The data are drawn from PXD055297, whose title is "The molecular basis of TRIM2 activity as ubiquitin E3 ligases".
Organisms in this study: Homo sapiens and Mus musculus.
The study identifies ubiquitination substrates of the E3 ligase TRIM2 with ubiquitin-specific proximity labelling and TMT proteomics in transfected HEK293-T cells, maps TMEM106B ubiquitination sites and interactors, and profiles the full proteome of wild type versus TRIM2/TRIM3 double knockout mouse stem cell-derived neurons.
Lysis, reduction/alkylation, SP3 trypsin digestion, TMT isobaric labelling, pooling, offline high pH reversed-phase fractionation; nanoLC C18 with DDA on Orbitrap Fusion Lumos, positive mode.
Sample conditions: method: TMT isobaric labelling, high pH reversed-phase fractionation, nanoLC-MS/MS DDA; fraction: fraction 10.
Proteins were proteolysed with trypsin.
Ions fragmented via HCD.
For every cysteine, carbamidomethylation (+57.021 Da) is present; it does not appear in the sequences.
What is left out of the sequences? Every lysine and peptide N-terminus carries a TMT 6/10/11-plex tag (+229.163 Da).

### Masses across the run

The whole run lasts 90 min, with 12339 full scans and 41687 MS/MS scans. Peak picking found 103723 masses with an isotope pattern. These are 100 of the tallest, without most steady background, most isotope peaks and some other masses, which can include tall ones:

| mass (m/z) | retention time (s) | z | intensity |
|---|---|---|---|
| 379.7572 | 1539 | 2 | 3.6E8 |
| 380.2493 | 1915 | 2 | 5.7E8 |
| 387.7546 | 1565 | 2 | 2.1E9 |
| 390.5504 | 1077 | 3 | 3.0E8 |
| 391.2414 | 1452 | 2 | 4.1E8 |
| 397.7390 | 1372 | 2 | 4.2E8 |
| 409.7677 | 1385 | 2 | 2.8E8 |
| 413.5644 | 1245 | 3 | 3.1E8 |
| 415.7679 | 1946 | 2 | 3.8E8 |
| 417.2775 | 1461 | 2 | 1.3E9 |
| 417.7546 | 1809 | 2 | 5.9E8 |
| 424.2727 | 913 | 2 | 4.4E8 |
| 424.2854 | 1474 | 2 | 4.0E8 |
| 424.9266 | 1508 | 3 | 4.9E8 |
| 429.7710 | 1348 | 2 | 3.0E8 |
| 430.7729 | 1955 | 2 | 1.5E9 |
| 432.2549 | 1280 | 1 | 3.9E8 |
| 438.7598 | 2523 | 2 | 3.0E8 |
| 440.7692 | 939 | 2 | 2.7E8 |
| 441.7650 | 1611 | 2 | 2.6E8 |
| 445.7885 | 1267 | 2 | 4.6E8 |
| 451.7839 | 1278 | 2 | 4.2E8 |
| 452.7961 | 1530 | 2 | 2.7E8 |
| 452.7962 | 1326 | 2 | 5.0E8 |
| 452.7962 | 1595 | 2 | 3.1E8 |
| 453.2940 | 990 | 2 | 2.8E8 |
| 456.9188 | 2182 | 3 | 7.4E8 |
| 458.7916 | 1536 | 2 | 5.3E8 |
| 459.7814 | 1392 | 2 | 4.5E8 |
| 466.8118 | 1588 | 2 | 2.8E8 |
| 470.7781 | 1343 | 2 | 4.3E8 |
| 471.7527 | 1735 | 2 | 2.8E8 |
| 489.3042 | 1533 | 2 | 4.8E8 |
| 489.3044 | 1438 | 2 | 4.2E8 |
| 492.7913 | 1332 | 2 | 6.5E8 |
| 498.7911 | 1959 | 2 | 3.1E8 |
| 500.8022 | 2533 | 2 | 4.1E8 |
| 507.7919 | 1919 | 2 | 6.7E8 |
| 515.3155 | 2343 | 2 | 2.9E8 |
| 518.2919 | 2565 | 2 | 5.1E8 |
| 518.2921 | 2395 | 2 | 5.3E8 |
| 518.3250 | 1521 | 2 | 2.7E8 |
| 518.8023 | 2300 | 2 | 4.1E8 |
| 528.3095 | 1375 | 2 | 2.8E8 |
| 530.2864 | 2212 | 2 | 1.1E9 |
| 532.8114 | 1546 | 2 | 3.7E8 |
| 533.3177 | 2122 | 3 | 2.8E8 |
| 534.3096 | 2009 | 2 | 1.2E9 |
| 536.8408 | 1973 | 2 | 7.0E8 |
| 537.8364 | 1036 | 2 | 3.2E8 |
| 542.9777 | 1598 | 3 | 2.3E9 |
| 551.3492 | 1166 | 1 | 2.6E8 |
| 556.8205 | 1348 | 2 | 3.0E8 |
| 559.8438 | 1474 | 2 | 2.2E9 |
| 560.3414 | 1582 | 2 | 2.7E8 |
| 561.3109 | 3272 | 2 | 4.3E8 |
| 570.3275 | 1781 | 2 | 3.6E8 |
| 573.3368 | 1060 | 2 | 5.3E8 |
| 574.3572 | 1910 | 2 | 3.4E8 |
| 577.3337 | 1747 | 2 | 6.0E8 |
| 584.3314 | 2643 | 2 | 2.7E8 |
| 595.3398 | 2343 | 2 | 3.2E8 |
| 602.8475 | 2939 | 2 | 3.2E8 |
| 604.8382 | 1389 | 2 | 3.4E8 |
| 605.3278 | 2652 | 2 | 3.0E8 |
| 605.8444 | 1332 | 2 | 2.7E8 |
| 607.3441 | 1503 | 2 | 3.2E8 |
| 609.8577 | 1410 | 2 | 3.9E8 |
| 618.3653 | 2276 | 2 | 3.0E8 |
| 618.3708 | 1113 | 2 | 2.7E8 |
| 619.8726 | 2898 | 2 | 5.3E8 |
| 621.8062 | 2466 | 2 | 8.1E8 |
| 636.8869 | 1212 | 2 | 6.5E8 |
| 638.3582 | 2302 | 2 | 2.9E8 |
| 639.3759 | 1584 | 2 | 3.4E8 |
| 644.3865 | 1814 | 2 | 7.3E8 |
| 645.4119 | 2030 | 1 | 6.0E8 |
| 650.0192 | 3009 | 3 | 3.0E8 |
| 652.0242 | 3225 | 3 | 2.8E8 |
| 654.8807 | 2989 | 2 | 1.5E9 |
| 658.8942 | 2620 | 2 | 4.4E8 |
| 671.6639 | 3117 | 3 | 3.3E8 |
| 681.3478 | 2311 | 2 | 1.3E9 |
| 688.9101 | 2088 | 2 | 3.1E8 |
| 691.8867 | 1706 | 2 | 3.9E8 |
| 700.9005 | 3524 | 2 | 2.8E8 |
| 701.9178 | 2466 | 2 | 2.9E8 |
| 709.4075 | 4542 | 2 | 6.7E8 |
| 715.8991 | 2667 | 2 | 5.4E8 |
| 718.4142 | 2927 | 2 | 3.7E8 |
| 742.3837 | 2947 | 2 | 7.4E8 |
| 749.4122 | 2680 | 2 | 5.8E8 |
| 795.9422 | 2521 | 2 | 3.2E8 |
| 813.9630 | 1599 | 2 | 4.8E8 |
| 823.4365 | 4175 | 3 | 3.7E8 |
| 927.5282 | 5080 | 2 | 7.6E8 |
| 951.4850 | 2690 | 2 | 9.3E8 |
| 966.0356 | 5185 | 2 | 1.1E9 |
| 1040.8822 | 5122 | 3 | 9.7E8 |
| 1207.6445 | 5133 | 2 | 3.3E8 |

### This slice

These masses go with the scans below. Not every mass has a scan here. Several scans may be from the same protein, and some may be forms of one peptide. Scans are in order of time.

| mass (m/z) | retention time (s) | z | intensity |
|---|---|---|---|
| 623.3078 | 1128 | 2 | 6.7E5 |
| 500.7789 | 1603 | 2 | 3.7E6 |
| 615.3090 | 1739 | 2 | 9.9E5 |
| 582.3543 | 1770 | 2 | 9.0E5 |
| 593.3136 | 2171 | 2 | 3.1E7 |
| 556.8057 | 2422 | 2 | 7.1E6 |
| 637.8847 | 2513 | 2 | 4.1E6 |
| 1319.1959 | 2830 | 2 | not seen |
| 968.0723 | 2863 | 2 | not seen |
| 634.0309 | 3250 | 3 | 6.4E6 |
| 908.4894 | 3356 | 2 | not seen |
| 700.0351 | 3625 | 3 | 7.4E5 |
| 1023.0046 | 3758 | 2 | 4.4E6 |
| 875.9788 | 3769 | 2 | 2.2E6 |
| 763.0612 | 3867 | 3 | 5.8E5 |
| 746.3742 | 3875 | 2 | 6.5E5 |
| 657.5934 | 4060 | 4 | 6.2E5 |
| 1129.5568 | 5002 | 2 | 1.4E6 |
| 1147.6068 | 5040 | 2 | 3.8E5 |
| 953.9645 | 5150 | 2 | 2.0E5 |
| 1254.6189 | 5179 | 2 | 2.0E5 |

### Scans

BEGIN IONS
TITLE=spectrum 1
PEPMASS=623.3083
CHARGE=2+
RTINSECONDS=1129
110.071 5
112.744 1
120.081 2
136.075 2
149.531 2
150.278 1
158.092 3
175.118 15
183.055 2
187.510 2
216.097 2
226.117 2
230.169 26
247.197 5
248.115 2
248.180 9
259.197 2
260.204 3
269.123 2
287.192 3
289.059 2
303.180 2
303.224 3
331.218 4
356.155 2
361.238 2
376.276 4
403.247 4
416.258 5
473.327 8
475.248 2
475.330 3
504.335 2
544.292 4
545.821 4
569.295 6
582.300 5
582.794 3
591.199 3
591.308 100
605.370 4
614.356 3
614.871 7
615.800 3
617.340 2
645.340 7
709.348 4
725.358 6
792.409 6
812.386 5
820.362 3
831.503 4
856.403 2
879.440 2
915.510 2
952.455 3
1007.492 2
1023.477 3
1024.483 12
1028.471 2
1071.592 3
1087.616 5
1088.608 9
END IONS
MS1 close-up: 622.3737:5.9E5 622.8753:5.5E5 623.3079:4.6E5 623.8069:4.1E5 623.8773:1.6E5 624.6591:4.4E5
Best hit: GM(ox)SSTFSQR
Certainty: 0.90
Could also be: n/a
Source protein: U5 small nuclear ribonucleoprotein TSSC4 (Tssc4, Q9JHE7)
Fragment ions: 175.118 = y1 | 303.180 = y2 | 725.358 = y6 | 812.386 = y7 | 287.192 = b1 | 709.348 = b5 | 856.403 = b6 | 158.092 = y1-NH3 | 544.292 = b4-CH4SO | 645.340 = b5-CH4SO | 792.409 = b6-CH4SO | 879.440 = b7-CH4SO | 259.197 = a1 | 591.308 = precursor-CH4SO^2 | 120.081 = immonium F | 230.169 = cleaved tag

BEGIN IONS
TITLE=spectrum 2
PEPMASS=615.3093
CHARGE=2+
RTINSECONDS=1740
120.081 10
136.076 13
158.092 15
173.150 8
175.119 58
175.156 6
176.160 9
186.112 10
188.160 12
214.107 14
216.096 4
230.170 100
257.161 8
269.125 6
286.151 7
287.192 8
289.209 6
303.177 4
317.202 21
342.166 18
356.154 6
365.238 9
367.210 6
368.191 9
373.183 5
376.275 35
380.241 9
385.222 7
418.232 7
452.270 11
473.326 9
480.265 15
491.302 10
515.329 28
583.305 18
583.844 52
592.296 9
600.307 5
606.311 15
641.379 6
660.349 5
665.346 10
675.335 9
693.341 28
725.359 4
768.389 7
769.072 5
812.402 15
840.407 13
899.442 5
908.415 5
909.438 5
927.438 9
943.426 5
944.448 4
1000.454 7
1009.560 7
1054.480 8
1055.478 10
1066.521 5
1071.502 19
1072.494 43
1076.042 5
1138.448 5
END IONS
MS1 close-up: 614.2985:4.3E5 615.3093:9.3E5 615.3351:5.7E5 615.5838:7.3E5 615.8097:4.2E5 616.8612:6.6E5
Against scan 1, this peptide measures about 16.00 Da lighter. Recurring here: that scan's b1, y1, y2, y6 and y7. Moved by the same mass: that scan's b5 to 693.341, b6 to 840.407.
Best hit: GMSSTFSQR
Certainty: 0.99
Could also be: n/a
Source protein: U5 small nuclear ribonucleoprotein TSSC4 (Tssc4, Q9JHE7)
Fragment ions: 175.119 = y1 | 303.177 = y2 | 725.359 = y6 | 812.402 = y7 | 943.426 = y8 | 287.192 = b1 | 418.232 = b2 | 592.296 = b4 | 693.341 = b5 | 840.407 = b6 | 927.438 = b7 | 158.092 = y1-NH3 | 286.151 = y2-NH3 | 373.183 = y3-NH3 | 675.335 = b5-H2O | 909.438 = b7-H2O | 665.346 = a5 | 606.311 = precursor-H2O^2 | 120.081 = immonium F | 230.170 = cleaved tag

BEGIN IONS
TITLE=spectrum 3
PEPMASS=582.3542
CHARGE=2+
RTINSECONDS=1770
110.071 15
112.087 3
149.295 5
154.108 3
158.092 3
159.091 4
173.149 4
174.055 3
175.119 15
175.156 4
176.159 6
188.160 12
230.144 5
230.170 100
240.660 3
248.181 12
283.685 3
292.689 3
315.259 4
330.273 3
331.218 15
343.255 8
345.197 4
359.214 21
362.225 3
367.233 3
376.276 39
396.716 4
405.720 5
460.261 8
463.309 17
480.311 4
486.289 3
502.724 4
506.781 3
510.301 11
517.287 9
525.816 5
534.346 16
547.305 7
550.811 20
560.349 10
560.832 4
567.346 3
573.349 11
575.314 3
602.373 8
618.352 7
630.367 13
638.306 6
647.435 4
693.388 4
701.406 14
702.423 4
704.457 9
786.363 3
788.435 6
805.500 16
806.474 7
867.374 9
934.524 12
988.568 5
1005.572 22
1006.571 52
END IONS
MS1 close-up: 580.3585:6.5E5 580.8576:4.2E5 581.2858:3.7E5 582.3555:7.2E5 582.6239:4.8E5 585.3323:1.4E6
Best hit: ETGLASK
Certainty: 0.99
Could also be: n/a
Source protein: Rho guanine nucleotide exchange factor TIAM1 (Tiam1, Q60610)
Fragment ions: 376.276 = y1 | 463.309 = y2 | 534.346 = y3 | 647.435 = y4 | 704.457 = y5 | 805.500 = y6 | 359.214 = b1 | 460.261 = b2 | 517.287 = b3 | 630.367 = b4 | 701.406 = b5 | 788.435 = b6 | 331.218 = a1 | 602.373 = a4 | 573.349 = precursor-H2O^2 | 230.170 = cleaved tag

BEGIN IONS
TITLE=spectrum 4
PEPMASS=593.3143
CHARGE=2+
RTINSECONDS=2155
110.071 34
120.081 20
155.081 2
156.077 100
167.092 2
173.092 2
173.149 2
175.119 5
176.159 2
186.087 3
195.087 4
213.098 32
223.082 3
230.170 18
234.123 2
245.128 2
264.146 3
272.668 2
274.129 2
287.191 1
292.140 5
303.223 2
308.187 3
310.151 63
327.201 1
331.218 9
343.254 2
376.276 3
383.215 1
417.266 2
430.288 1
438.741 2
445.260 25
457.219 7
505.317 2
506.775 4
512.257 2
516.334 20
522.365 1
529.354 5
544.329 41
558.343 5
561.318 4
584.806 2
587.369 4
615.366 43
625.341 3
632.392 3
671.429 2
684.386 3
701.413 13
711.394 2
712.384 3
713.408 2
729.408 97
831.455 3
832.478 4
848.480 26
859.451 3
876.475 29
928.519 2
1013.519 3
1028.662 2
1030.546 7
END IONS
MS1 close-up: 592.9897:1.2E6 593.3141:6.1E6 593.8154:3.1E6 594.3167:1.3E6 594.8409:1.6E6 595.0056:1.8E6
Best hit: TNVANFPGH
Certainty: 0.99
Could also be: n/a
Source protein: Pre-mRNA-processing factor 19 (Prpf19, Q99KP6)
Fragment ions: 156.077 = y1 | 213.098 = y2 | 310.151 = y3 | 457.219 = y4 | 331.218 = b1 | 445.260 = b2 | 544.329 = b3 | 615.366 = b4 | 729.408 = b5 | 876.475 = b6 | 1030.546 = b8 | 195.087 = y2-H2O | 292.140 = y3-H2O | 711.394 = b5-H2O | 712.384 = b5-NH3 | 859.451 = b6-NH3 | 1013.519 = b8-NH3 | 303.223 = a1 | 417.266 = a2 | 516.334 = a3 | 587.369 = a4 | 701.413 = a5 | 848.480 = a6 | 584.806 = precursor-NH3^2 | 155.081 = PG internal | 186.087 = AN internal | 245.128 = FP internal | 110.071 = immonium H | 120.081 = immonium F | 230.170 = cleaved tag

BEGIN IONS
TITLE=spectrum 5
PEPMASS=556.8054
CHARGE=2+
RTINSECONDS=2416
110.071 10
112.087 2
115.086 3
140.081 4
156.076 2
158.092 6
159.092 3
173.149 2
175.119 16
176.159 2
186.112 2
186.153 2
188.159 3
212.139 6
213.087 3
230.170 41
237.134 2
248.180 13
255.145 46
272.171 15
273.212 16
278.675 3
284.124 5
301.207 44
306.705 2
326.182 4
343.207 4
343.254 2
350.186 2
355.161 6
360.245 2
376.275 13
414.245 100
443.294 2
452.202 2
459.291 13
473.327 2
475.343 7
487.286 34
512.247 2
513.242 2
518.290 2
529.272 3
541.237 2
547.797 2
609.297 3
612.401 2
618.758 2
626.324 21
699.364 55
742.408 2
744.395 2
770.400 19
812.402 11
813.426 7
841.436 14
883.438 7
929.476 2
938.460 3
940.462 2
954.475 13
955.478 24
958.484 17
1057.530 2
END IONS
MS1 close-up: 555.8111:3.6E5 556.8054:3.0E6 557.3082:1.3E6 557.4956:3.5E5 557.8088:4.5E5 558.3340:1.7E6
Best hit: AWPDAAPR
Certainty: 0.99
Could also be: n/a
Source protein: Divergent protein kinase domain 1B (Dipk1b, Q99ML4)
Fragment ions: 175.119 = y1 | 272.171 = y2 | 343.207 = y3 | 414.245 = y4 | 529.272 = y5 | 626.324 = y6 | 812.402 = y7 | 301.207 = b1 | 487.286 = b2 | 699.364 = b4 | 770.400 = b5 | 841.436 = b6 | 158.092 = y1-NH3 | 255.145 = y2-NH3 | 326.182 = y3-NH3 | 512.247 = y5-NH3 | 609.297 = y6-NH3 | 273.212 = a1 | 459.291 = a2 | 742.408 = a5 | 547.797 = precursor-H2O^2 | 213.087 = PD internal | 284.124 = PDA internal | 355.161 = PDAA internal | 112.087 = immonium R-NH3 | 159.092 = immonium W | 230.170 = cleaved tag

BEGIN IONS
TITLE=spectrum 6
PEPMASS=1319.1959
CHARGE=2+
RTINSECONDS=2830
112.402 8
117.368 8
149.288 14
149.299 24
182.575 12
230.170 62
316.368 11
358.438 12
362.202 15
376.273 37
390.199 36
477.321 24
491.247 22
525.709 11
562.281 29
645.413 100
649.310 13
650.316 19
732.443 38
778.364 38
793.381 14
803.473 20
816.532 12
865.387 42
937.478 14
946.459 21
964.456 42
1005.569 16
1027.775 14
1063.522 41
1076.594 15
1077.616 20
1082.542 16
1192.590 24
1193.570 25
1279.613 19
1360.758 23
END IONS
Best hit: CTASESVVQSPSVATTASPATK
Certainty: 0.99
Could also be: n/a
Source protein: Aminoacyl tRNA synthase complex-interacting multifunctional protein 1 (Aimp1, P31230)
Fragment ions: 376.273 = y1 | 477.321 = y2 | 645.413 = y4 | 732.443 = y5 | 803.473 = y6 | 1005.569 = y8 | 1076.594 = y9 | 390.199 = b1 | 491.247 = b2 | 562.281 = b3 | 649.310 = b4 | 778.364 = b5 | 865.387 = b6 | 964.456 = b7 | 1063.522 = b8 | 946.459 = b7-H2O | 362.202 = a1 | 230.170 = cleaved tag

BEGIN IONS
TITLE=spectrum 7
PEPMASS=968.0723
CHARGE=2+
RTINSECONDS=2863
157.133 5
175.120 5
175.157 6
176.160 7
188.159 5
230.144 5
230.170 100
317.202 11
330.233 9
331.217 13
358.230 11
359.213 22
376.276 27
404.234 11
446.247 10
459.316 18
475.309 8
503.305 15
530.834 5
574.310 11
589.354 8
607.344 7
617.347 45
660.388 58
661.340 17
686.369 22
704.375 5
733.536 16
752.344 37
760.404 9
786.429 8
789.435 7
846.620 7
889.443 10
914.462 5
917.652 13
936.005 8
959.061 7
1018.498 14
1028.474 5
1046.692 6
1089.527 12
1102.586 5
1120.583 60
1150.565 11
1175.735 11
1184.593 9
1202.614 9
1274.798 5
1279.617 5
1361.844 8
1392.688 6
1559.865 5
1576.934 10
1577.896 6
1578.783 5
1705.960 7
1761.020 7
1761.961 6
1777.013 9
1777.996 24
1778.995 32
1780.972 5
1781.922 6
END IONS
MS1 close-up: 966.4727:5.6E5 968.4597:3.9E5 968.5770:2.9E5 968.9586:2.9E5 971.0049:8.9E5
Best hit: ESQSVEEALKK
Certainty: 0.99
Could also be: n/a
Source protein: GMP synthase [glutamine-hydrolyzing] (Gmps, Q3THK7)
Fragment ions: 376.276 = y1 | 733.536 = y2 | 846.620 = y3 | 917.652 = y4 | 1046.692 = y5 | 1175.735 = y6 | 1274.798 = y7 | 1361.844 = y8 | 1576.934 = y10 | 359.213 = b1 | 446.247 = b2 | 574.310 = b3 | 661.340 = b4 | 760.404 = b5 | 889.443 = b6 | 1018.498 = b7 | 1089.527 = b8 | 1202.614 = b9 | 1559.865 = b10 | 1184.593 = b9-H2O | 331.217 = a1 | 959.061 = precursor-H2O^2 | 230.170 = cleaved tag

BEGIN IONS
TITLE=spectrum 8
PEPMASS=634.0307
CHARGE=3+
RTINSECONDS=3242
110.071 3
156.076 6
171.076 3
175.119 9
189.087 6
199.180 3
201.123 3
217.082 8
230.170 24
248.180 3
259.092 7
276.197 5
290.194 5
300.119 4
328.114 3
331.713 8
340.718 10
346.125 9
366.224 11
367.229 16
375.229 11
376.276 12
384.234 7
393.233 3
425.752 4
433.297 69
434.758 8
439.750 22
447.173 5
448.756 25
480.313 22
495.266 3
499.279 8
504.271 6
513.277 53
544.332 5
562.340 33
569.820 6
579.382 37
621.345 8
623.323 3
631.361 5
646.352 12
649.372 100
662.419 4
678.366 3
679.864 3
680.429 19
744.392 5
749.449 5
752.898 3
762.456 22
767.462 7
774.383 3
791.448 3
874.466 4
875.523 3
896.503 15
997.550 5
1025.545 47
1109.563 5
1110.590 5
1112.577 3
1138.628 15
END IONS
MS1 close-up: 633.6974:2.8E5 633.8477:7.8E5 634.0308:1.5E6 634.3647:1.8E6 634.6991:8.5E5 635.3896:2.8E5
Best hit: HLVTSEELISEGK
Certainty: 0.99
Could also be: n/a
Source protein: ADP-sugar pyrophosphatase (Nudt5, Q9JKX6)
Fragment ions: 376.276 = y1 | 433.297 = y2 | 562.340 = y3 | 649.372 = y4 | 762.456 = y5 | 367.229 = b1 | 480.313 = b2 | 579.382 = b3 | 290.194 = b3^2 | 680.429 = b4 | 340.718 = b4^2 | 767.462 = b5 | 384.234 = b5^2 | 896.503 = b6 | 448.756 = b6^2 | 1025.545 = b7 | 513.277 = b7^2 | 1138.628 = b8 | 569.820 = b8^2 | 544.332 = y3-H2O | 631.361 = y4-H2O | 662.419 = b4-H2O | 331.713 = b4-H2O^2 | 749.449 = b5-H2O | 375.229 = b5-H2O^2 | 439.750 = b6-H2O^2 | 504.271 = b7-H2O^2 | 997.550 = a7 | 171.076 = TS-H2O internal | 189.087 = TS internal | 201.123 = VT internal | 217.082 = SE internal | 259.092 = EE internal | 328.114 = SEE-H2O internal | 346.125 = SEE internal | 447.173 = TSEE internal | 110.071 = immonium H | 230.170 = cleaved tag
Another precursor seems to contribute: YLDGLTAER (2+), giving 175.119 = y1 | 621.345 = b3 | 646.352 = y6 | 678.366 = b4 | 791.448 = b5 | 874.466 = y8

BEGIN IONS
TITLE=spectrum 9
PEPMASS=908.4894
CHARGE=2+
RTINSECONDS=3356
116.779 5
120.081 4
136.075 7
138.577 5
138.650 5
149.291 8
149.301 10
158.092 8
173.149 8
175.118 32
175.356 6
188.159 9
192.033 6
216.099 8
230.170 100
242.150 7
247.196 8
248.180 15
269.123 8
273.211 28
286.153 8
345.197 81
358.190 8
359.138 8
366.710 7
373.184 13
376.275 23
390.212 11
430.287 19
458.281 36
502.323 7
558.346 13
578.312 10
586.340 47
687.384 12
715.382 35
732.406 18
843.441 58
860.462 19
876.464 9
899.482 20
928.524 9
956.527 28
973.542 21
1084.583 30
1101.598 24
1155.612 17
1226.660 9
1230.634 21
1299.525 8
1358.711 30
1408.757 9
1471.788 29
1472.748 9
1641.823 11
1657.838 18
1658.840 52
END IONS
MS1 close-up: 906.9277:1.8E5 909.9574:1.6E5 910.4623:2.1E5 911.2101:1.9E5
Best hit: DLQEQLQAASISQR
Certainty: 0.99
Could also be: n/a
Source protein: Rho guanine nucleotide exchange factor TIAM1 (Tiam1, Q60610)
Fragment ions: 175.118 = y1 | 390.212 = y3 | 732.406 = y7 | 366.710 = y7^2 | 860.462 = y8 | 973.542 = y9 | 1101.598 = y10 | 1230.634 = y11 | 1358.711 = y12 | 1471.788 = y13 | 345.197 = b1 | 458.281 = b2 | 586.340 = b3 | 715.382 = b4 | 843.441 = b5 | 956.527 = b6 | 1084.583 = b7 | 1155.612 = b8 | 1226.660 = b9 | 158.092 = y1-NH3 | 286.153 = y2-NH3 | 373.184 = y3-NH3 | 358.190 = y7-NH3^2 | 1408.757 = b11-H2O | 430.287 = a2 | 558.346 = a3 | 687.384 = a4 | 928.524 = a6 | 899.482 = precursor-H2O^2 | 216.099 = SQ internal | 242.150 = LQ internal | 230.170 = cleaved tag

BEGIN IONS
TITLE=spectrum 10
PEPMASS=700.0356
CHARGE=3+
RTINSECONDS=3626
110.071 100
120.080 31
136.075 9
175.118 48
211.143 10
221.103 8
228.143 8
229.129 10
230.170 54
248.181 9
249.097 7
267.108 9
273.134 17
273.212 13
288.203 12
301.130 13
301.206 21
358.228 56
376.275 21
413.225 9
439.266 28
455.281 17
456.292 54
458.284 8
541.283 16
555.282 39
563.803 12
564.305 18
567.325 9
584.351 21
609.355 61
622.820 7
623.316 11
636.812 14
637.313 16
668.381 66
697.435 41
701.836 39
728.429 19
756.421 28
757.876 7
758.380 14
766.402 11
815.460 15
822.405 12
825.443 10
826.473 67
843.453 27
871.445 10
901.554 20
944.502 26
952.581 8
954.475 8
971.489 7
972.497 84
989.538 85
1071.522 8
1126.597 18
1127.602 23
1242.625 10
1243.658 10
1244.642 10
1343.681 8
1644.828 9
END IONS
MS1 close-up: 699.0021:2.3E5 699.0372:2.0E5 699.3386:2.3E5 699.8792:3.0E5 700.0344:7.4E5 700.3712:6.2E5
Best hit: AGPPGFSEHYELQPLAR
Certainty: 0.99
Could also be: n/a
Source protein: Protein dispatched homolog 2 (Disp2, Q8CIP5)
Fragment ions: 175.118 = y1 | 456.292 = y4 | 584.351 = y5 | 697.435 = y6 | 826.473 = y7 | 989.538 = y8 | 1126.597 = y9 | 563.803 = y9^2 | 822.405 = y14^2 | 301.206 = b1 | 358.228 = b2 | 455.281 = b3 | 609.355 = b5 | 756.421 = b6 | 843.453 = b7 | 972.497 = b8 | 555.282 = b9^2 | 636.812 = b10^2 | 757.876 = b12^2 | 228.143 = y2-H2O | 229.129 = y2-NH3 | 439.266 = y4-NH3 | 567.325 = y5-NH3 | 825.443 = b7-H2O | 273.212 = a1 | 728.429 = a6 | 815.460 = a7 | 944.502 = a8 | 211.143 = PL internal | 249.097 = EH-H2O internal | 267.108 = EH internal | 273.134 = HY-CO internal | 301.130 = HY internal | 110.071 = immonium H | 120.080 = immonium F | 136.075 = immonium Y | 230.170 = cleaved tag | 637.313 = b10^2 13C | 1127.602 = y9 13C

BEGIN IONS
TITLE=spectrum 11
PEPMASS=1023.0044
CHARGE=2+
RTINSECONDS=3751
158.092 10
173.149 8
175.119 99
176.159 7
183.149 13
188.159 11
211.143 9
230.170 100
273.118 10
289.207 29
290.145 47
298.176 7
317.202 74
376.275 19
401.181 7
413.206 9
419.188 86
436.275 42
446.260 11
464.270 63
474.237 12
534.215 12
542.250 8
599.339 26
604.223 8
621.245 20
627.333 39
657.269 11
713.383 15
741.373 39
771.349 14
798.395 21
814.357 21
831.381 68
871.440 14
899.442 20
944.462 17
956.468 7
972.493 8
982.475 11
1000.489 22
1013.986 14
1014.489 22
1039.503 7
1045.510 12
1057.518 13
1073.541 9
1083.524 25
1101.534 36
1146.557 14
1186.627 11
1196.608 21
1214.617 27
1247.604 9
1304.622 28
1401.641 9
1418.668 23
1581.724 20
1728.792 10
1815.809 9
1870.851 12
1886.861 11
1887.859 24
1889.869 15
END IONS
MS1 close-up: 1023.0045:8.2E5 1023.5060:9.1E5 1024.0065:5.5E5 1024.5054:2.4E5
Best hit: SFYNGTTTLPISDEDR
Certainty: 0.99
Could also be: n/a
Source protein: GMP synthase [glutamine-hydrolyzing] (Gmps, Q3THK7)
Fragment ions: 175.119 = y1 | 290.145 = y2 | 419.188 = y3 | 534.215 = y4 | 621.245 = y5 | 831.381 = y7 | 944.462 = y8 | 1045.510 = y9 | 1146.557 = y10 | 1247.604 = y11 | 1304.622 = y12 | 1418.668 = y13 | 1581.724 = y14 | 1728.792 = y15 | 317.202 = b1 | 464.270 = b2 | 627.333 = b3 | 741.373 = b4 | 798.395 = b5 | 899.442 = b6 | 1000.489 = b7 | 1101.534 = b8 | 1214.617 = b9 | 158.092 = y1-NH3 | 273.118 = y2-NH3 | 401.181 = y3-H2O | 604.223 = y5-NH3 | 814.357 = y7-NH3 | 1401.641 = y13-NH3 | 446.260 = b2-H2O | 982.475 = b7-H2O | 1083.524 = b8-H2O | 1196.608 = b9-H2O | 289.207 = a1 | 436.275 = a2 | 599.339 = a3 | 713.383 = a4 | 972.493 = a7 | 1073.541 = a8 | 1186.627 = a9 | 1013.986 = precursor-H2O^2 | 1014.489 = precursor-NH3^2 | 183.149 = LP-CO internal | 211.143 = LP internal | 298.176 = PIS internal | 657.269 = PISDED internal | 230.170 = cleaved tag

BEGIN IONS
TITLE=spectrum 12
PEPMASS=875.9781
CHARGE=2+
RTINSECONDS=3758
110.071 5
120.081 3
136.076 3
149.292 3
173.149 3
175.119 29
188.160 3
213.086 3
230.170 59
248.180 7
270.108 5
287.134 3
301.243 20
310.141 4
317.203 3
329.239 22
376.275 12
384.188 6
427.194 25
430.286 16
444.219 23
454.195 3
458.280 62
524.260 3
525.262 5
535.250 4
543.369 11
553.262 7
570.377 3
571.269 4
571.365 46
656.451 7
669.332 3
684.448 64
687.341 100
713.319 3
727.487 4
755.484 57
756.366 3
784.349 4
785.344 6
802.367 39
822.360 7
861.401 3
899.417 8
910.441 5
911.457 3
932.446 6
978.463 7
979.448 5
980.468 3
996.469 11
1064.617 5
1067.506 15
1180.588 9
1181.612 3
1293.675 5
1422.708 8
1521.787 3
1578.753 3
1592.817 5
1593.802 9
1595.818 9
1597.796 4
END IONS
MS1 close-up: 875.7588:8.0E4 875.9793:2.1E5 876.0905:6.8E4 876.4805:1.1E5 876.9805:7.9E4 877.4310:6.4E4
Best hit: VEILAPPN(deam)GSVPGDR
Certainty: 0.99
Could also be: n/a
Source protein: Aminoacyl tRNA synthase complex-interacting multifunctional protein 1 (Aimp1, P31230)
Fragment ions: 175.119 = y1 | 444.219 = y4 | 687.341 = y7 | 802.367 = y8 | 899.417 = y9 | 996.469 = y10 | 1067.506 = y11 | 1180.588 = y12 | 1293.675 = y13 | 1422.708 = y14 | 329.239 = b1 | 458.280 = b2 | 571.365 = b3 | 684.448 = b4 | 755.484 = b5 | 1064.617 = b8 | 427.194 = y4-NH3 | 669.332 = y7-H2O | 784.349 = y8-H2O | 785.344 = y8-NH3 | 978.463 = y10-H2O | 979.448 = y10-NH3 | 301.243 = a1 | 430.286 = a2 | 543.369 = a3 | 656.451 = a4 | 727.487 = a5 | 213.086 = PN(deam) internal | 270.108 = PN(deam)G internal | 310.141 = PPN(deam) internal | 454.195 = PPN(deam)GS internal | 553.262 = PPN(deam)GSV internal | 230.170 = cleaved tag

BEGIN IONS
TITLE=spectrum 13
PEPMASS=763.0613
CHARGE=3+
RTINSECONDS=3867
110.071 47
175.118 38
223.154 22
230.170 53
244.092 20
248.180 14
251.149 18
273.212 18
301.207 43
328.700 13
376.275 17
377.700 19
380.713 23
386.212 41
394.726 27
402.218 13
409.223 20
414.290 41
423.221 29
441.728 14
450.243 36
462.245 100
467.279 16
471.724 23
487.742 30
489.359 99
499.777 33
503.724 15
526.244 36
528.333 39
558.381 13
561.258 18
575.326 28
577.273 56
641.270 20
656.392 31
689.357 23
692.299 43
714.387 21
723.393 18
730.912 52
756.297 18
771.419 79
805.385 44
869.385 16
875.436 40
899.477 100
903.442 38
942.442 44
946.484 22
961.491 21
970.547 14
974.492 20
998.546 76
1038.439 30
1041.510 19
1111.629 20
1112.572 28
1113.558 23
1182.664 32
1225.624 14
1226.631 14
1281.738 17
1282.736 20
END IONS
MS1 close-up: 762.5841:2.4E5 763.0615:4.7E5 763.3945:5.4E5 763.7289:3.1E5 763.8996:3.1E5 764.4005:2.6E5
Best hit: ALNQDQVIAVHIDN(deam)GFM(ox)R
Certainty: 0.99
Could also be: n/a
Source protein: GMP synthase [glutamine-hydrolyzing] (Gmps, Q3THK7)
Fragment ions: 175.118 = y1 | 526.244 = y4 | 641.270 = y5 | 756.297 = y6 | 869.385 = y7 | 503.724 = y8^2 | 301.207 = b1 | 414.290 = b2 | 528.333 = b3 | 656.392 = b4 | 771.419 = b5 | 899.477 = b6 | 998.546 = b7 | 1111.629 = b8 | 1182.664 = b9 | 1281.738 = b10 | 462.245 = y4-CH4SO | 577.273 = y5-CH4SO | 692.299 = y6-CH4SO | 805.385 = y7-CH4SO | 942.442 = y8-CH4SO | 471.724 = y8-CH4SO^2 | 1041.510 = y9-CH4SO | 1225.624 = y11-CH4SO | 273.212 = a1 | 970.547 = a7 | 110.071 = immonium H | 230.170 = cleaved tag | 1226.631 = y11-CH4SO 13C | 1282.736 = b10 13C

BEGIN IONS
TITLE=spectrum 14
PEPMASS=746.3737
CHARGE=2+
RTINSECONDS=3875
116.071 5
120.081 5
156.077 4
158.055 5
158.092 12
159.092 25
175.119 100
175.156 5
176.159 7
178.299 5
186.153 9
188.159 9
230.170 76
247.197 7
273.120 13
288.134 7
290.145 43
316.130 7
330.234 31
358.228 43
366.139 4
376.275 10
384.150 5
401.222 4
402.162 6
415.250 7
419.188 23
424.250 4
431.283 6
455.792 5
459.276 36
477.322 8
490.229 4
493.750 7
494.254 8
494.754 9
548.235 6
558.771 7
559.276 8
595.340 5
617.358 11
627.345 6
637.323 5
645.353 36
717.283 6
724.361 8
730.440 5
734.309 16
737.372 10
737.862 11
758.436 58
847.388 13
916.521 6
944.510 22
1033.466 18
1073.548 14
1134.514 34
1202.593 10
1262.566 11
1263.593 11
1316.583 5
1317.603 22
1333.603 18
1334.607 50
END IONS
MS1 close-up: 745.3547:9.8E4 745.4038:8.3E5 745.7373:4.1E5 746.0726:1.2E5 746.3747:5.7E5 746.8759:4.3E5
Best hit: QTWLWEEDR
Certainty: 0.99
Could also be: n/a
Source protein: Telomeric repeat-binding factor 1 (Terf1, P70371)
Fragment ions: 175.119 = y1 | 290.145 = y2 | 419.188 = y3 | 548.235 = y4 | 734.309 = y5 | 847.388 = y6 | 1033.466 = y7 | 1134.514 = y8 | 358.228 = b1 | 459.276 = b2 | 645.353 = b3 | 758.436 = b4 | 944.510 = b5 | 1073.548 = b6 | 1202.593 = b7 | 158.092 = y1-NH3 | 273.120 = y2-NH3 | 402.162 = y3-NH3 | 717.283 = y5-NH3 | 627.345 = b3-H2O | 330.234 = a1 | 431.283 = a2 | 617.358 = a3 | 730.440 = a4 | 916.521 = a5 | 737.372 = precursor-H2O^2 | 737.862 = precursor-NH3^2 | 288.134 = TW internal | 316.130 = WE internal | 159.092 = immonium W | 230.170 = cleaved tag

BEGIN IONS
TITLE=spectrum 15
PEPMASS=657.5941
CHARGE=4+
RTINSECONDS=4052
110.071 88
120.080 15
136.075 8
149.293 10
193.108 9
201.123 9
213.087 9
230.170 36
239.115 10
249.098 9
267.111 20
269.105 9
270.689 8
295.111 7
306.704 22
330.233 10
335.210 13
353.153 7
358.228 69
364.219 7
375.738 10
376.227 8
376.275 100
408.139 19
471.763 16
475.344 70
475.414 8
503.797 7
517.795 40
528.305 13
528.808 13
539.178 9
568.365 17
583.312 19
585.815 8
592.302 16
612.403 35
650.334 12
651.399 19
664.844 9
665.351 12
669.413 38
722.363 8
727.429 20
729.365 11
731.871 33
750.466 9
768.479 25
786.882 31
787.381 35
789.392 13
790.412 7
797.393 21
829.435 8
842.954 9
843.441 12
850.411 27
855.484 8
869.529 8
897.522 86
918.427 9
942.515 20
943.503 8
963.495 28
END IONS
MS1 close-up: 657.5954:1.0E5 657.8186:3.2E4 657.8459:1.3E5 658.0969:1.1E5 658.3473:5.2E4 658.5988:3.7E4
Best hit: QPLTVEHMYEDISQDHVK
Certainty: 0.99
Could also be: n/a
Source protein: Ubiquitin-like-conjugating enzyme ATG3 (Atg3, Q9CPX6)
Fragment ions: 376.275 = y1 | 475.344 = y2 | 612.403 = y3 | 306.704 = y3^2 | 727.429 = y4 | 364.219 = y4^2 | 855.484 = y5 | 942.515 = y6 | 471.763 = y6^2 | 528.305 = y7^2 | 585.815 = y8^2 | 650.334 = y9^2 | 731.871 = y10^2 | 797.393 = y11^2 | 358.228 = b1 | 568.365 = b3 | 669.413 = b4 | 768.479 = b5 | 897.522 = b6 | 517.795 = b7^2 | 583.312 = b8^2 | 664.844 = b9^2 | 729.365 = b10^2 | 786.882 = b11^2 | 651.399 = b4-H2O | 750.466 = b5-H2O | 330.233 = a1 | 869.529 = a6 | 201.123 = TV internal | 269.105 = HM internal | 295.111 = MY internal | 408.139 = YED internal | 539.178 = MYED internal | 110.071 = immonium H | 136.075 = immonium Y | 230.170 = cleaved tag | 528.808 = y7^2 13C | 665.351 = b9^2 13C | 787.381 = b11^2 13C

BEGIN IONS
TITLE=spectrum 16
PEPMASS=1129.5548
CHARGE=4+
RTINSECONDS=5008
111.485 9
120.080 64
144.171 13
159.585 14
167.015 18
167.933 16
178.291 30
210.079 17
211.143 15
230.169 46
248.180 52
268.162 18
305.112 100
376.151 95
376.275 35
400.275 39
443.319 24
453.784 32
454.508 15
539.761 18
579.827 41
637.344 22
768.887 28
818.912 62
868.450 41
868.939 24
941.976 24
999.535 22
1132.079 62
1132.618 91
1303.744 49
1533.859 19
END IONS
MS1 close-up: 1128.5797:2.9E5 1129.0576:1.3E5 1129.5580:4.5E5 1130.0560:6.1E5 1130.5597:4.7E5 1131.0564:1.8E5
Best hit: not identified

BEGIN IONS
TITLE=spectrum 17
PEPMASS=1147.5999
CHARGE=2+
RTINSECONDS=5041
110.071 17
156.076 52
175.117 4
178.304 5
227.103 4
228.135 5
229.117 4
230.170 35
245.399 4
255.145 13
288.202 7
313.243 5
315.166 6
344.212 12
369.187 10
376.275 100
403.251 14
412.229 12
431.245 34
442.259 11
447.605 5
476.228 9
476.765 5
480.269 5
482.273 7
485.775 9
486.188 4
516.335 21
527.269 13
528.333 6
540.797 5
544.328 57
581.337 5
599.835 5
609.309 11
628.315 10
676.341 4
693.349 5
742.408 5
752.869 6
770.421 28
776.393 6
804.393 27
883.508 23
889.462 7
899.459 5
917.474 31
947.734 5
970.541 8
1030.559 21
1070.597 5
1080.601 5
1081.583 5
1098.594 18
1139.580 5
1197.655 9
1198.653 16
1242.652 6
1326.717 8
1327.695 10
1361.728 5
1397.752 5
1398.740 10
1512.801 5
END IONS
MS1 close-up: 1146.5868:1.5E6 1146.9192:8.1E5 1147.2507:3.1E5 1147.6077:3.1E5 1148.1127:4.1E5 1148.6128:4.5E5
Best hit: NSLPELSQVEANSTLLNVH
Certainty: 0.90
Could also be: n/a
Source protein: Cysteine and histidine-rich domain-containing protein 1 (Chordc1, Q9D1P4)
Fragment ions: 156.076 = y1 | 255.145 = y2 | 369.187 = y3 | 482.273 = y4 | 344.212 = b1 | 431.245 = b2 | 544.328 = b3 | 770.421 = b5 | 883.508 = b6 | 970.541 = b7 | 1098.594 = b8 | 1197.655 = b9 | 1326.717 = b10 | 1397.752 = b11 | 1080.601 = b8-H2O | 1081.583 = b8-NH3 | 403.251 = a2 | 516.335 = a3 | 1070.597 = a8 | 227.103 = PE internal | 228.135 = QV internal | 229.117 = VE internal | 315.166 = SQV internal | 110.071 = immonium H | 230.170 = cleaved tag

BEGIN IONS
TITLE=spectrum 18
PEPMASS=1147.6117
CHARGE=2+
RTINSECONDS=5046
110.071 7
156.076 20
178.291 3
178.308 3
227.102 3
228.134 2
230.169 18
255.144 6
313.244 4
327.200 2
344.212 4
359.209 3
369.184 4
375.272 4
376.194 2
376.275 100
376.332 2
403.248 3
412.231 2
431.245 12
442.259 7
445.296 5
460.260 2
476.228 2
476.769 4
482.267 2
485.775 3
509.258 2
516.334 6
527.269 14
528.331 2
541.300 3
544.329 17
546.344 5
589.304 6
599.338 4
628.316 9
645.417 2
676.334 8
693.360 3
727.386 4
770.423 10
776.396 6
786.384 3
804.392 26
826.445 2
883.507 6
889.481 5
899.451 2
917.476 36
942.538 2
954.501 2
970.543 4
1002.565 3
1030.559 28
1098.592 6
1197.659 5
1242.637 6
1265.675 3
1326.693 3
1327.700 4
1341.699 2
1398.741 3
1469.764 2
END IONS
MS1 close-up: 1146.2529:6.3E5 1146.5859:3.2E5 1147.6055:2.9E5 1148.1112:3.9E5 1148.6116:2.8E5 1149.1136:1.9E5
Same precursor as scan 17 and at about the same time. Recurring here: scan 17's b7, b8, b9, b10, y1, y2, y3 and y4.
Best hit: NSLPELSQVEANSTLLNVH
Certainty: 0.99
Could also be: n/a
Source protein: Cysteine and histidine-rich domain-containing protein 1 (Chordc1, Q9D1P4)
Fragment ions: 156.076 = y1 | 255.144 = y2 | 369.184 = y3 | 482.267 = y4 | 344.212 = b1 | 431.245 = b2 | 544.329 = b3 | 770.423 = b5 | 883.507 = b6 | 970.543 = b7 | 1098.592 = b8 | 1197.659 = b9 | 1326.693 = b10 | 403.248 = a2 | 516.334 = a3 | 942.538 = a7 | 327.200 = LNV internal | 110.071 = immonium H | 230.169 = cleaved tag

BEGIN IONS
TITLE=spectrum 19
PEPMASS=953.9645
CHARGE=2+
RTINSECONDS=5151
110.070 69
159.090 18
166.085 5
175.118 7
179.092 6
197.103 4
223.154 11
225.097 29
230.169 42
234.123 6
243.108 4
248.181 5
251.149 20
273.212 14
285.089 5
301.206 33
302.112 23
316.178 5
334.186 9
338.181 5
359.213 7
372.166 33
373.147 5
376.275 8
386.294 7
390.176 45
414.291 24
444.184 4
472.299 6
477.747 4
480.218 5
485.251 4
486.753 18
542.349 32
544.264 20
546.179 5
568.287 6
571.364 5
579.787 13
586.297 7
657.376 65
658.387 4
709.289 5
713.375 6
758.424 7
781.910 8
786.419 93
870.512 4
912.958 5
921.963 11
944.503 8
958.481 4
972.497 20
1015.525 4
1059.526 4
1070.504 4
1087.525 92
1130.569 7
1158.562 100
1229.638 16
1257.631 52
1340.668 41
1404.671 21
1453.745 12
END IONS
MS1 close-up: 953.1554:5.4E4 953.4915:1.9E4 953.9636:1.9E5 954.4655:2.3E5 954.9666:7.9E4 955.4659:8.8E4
Best hit: ALQDEWDAVM(ox)LHSF
Certainty: 0.99
Could also be: n/a
Source protein: Pre-mRNA-processing factor 19 (Prpf19, Q99KP6)
Fragment ions: 166.085 = y1 | 390.176 = y3 | 301.206 = b1 | 414.291 = b2 | 542.349 = b3 | 657.376 = b4 | 786.419 = b5 | 972.497 = b6 | 1087.525 = b7 | 1158.562 = b8 | 1257.631 = b9 | 1404.671 = b10 | 372.166 = y3-H2O | 485.251 = y4-H2O | 586.297 = y5-CH4SO | 1070.504 = b7-NH3 | 1340.668 = b10-CH4SO | 1453.745 = b11-CH4SO | 273.212 = a1 | 386.294 = a2 | 758.424 = a5 | 944.503 = a6 | 1059.526 = a7 | 1130.569 = a8 | 1229.638 = a9 | 921.963 = precursor-CH4SO^2 | 197.103 = HS-CO internal | 223.154 = LH-CO internal | 225.097 = HS internal | 251.149 = LH internal | 302.112 = WD internal | 338.181 = LHS internal | 546.179 = DEWD internal | 110.070 = immonium H | 159.090 = immonium W | 230.169 = cleaved tag

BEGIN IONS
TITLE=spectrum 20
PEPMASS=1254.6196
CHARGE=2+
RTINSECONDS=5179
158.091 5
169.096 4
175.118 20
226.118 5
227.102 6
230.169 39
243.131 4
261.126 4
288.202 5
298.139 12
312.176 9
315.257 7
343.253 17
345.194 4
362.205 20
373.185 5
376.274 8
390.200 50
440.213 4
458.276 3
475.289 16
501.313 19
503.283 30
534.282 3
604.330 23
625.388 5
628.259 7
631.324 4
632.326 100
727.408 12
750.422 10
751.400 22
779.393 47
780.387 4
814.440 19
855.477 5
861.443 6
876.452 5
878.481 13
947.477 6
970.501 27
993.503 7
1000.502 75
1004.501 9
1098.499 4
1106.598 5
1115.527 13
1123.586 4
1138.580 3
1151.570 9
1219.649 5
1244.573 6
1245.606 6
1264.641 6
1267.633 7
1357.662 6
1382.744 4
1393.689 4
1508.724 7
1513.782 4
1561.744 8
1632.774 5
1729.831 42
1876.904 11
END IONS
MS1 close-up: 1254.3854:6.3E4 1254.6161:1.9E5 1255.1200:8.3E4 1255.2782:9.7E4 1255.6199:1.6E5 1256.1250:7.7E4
Best hit: CLEFPAGFIEDGESPEAAALR
Certainty: 0.99
Could also be: n/a
Source protein: ADP-sugar pyrophosphatase (Nudt5, Q9JKX6)
Fragment ions: 175.118 = y1 | 288.202 = y2 | 501.313 = y5 | 727.408 = y7 | 814.440 = y8 | 1000.502 = y10 | 1115.527 = y11 | 1244.573 = y12 | 1357.662 = y13 | 1561.744 = y15 | 1632.774 = y16 | 1729.831 = y17 | 1876.904 = y18 | 390.200 = b1 | 503.283 = b2 | 632.326 = b3 | 779.393 = b4 | 876.452 = b5 | 947.477 = b6 | 1004.501 = b7 | 1151.570 = b8 | 1393.689 = b10 | 1508.724 = b11 | 158.091 = y1-NH3 | 1098.499 = y11-NH3 | 362.205 = a1 | 475.289 = a2 | 604.330 = a3 | 751.400 = a4 | 1245.606 = precursor-H2O^2 | 169.096 = PA internal | 226.118 = PAG internal | 227.102 = PE internal | 243.131 = LE internal | 298.139 = PEA internal | 373.185 = FPAG internal | 440.213 = PEAAA internal | 230.169 = cleaved tag

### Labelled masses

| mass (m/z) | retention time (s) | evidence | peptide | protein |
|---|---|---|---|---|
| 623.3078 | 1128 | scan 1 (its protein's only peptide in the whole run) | GM(ox)SSTFSQR | Tssc4 (rests on one peptide) |
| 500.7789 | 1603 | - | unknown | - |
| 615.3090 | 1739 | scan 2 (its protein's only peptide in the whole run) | GMSSTFSQR | Tssc4 (rests on one peptide) |
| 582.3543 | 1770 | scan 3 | ETGLASK | Tiam1 |
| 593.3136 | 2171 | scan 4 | TNVANFPGH | Prpf19 |
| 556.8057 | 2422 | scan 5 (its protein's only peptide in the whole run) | AWPDAAPR | Dipk1b (rests on one peptide) |
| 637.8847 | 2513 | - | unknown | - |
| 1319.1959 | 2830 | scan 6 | CTASESVVQSPSVATTASPATK | Aimp1 |
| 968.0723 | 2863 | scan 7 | ESQSVEEALKK | Gmps |
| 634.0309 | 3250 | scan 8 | HLVTSEELISEGK | Nudt5 |
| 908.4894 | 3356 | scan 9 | DLQEQLQAASISQR | Tiam1 |
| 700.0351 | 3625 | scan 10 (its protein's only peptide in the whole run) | AGPPGFSEHYELQPLAR | Disp2 (rests on one peptide) |
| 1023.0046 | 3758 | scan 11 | SFYNGTTTLPISDEDR | Gmps |
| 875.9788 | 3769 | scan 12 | VEILAPPN(deam)GSVPGDR | Aimp1 |
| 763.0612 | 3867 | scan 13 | ALNQDQVIAVHIDN(deam)GFM(ox)R | Gmps |
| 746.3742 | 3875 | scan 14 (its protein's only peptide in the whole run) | QTWLWEEDR | Terf1 (rests on one peptide) |
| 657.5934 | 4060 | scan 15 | QPLTVEHMYEDISQDHVK | Atg3 |
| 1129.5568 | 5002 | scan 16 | unknown | - |
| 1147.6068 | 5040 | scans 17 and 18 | NSLPELSQVEANSTLLNVH | Chordc1 |
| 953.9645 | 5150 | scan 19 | ALQDEWDAVM(ox)LHSF | Prpf19 |
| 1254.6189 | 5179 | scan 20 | CLEFPAGFIEDGESPEAAALR | Nudt5 |

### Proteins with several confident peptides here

- Scans 3 and 9: 2 peptides of Rho guanine nucleotide exchange factor TIAM1 (Tiam1, Q60610). These scans cover residues 880-886 and 1523-1536 of its 1591 residues.
- Scans 4 and 19: 2 peptides of Pre-mRNA-processing factor 19 (Prpf19, Q99KP6). These scans cover residues 77-90 and 383-391 of its 504 residues.
- Scans 6 and 12: 2 peptides of Aminoacyl tRNA synthase complex-interacting multifunctional protein 1 (Aimp1, P31230). These scans cover residues 90-111 and 234-248 of its 310 residues.
- Scans 7, 11 and 13: 3 peptides of GMP synthase [glutamine-hydrolyzing] (Gmps, Q3THK7). These scans cover residues 259-276, 279-289 and 302-317 of its 693 residues.
- Scans 8 and 20: 2 peptides of ADP-sugar pyrophosphatase (Nudt5, Q9JKX6). These scans cover residues 14-26 and 90-110 of its 218 residues.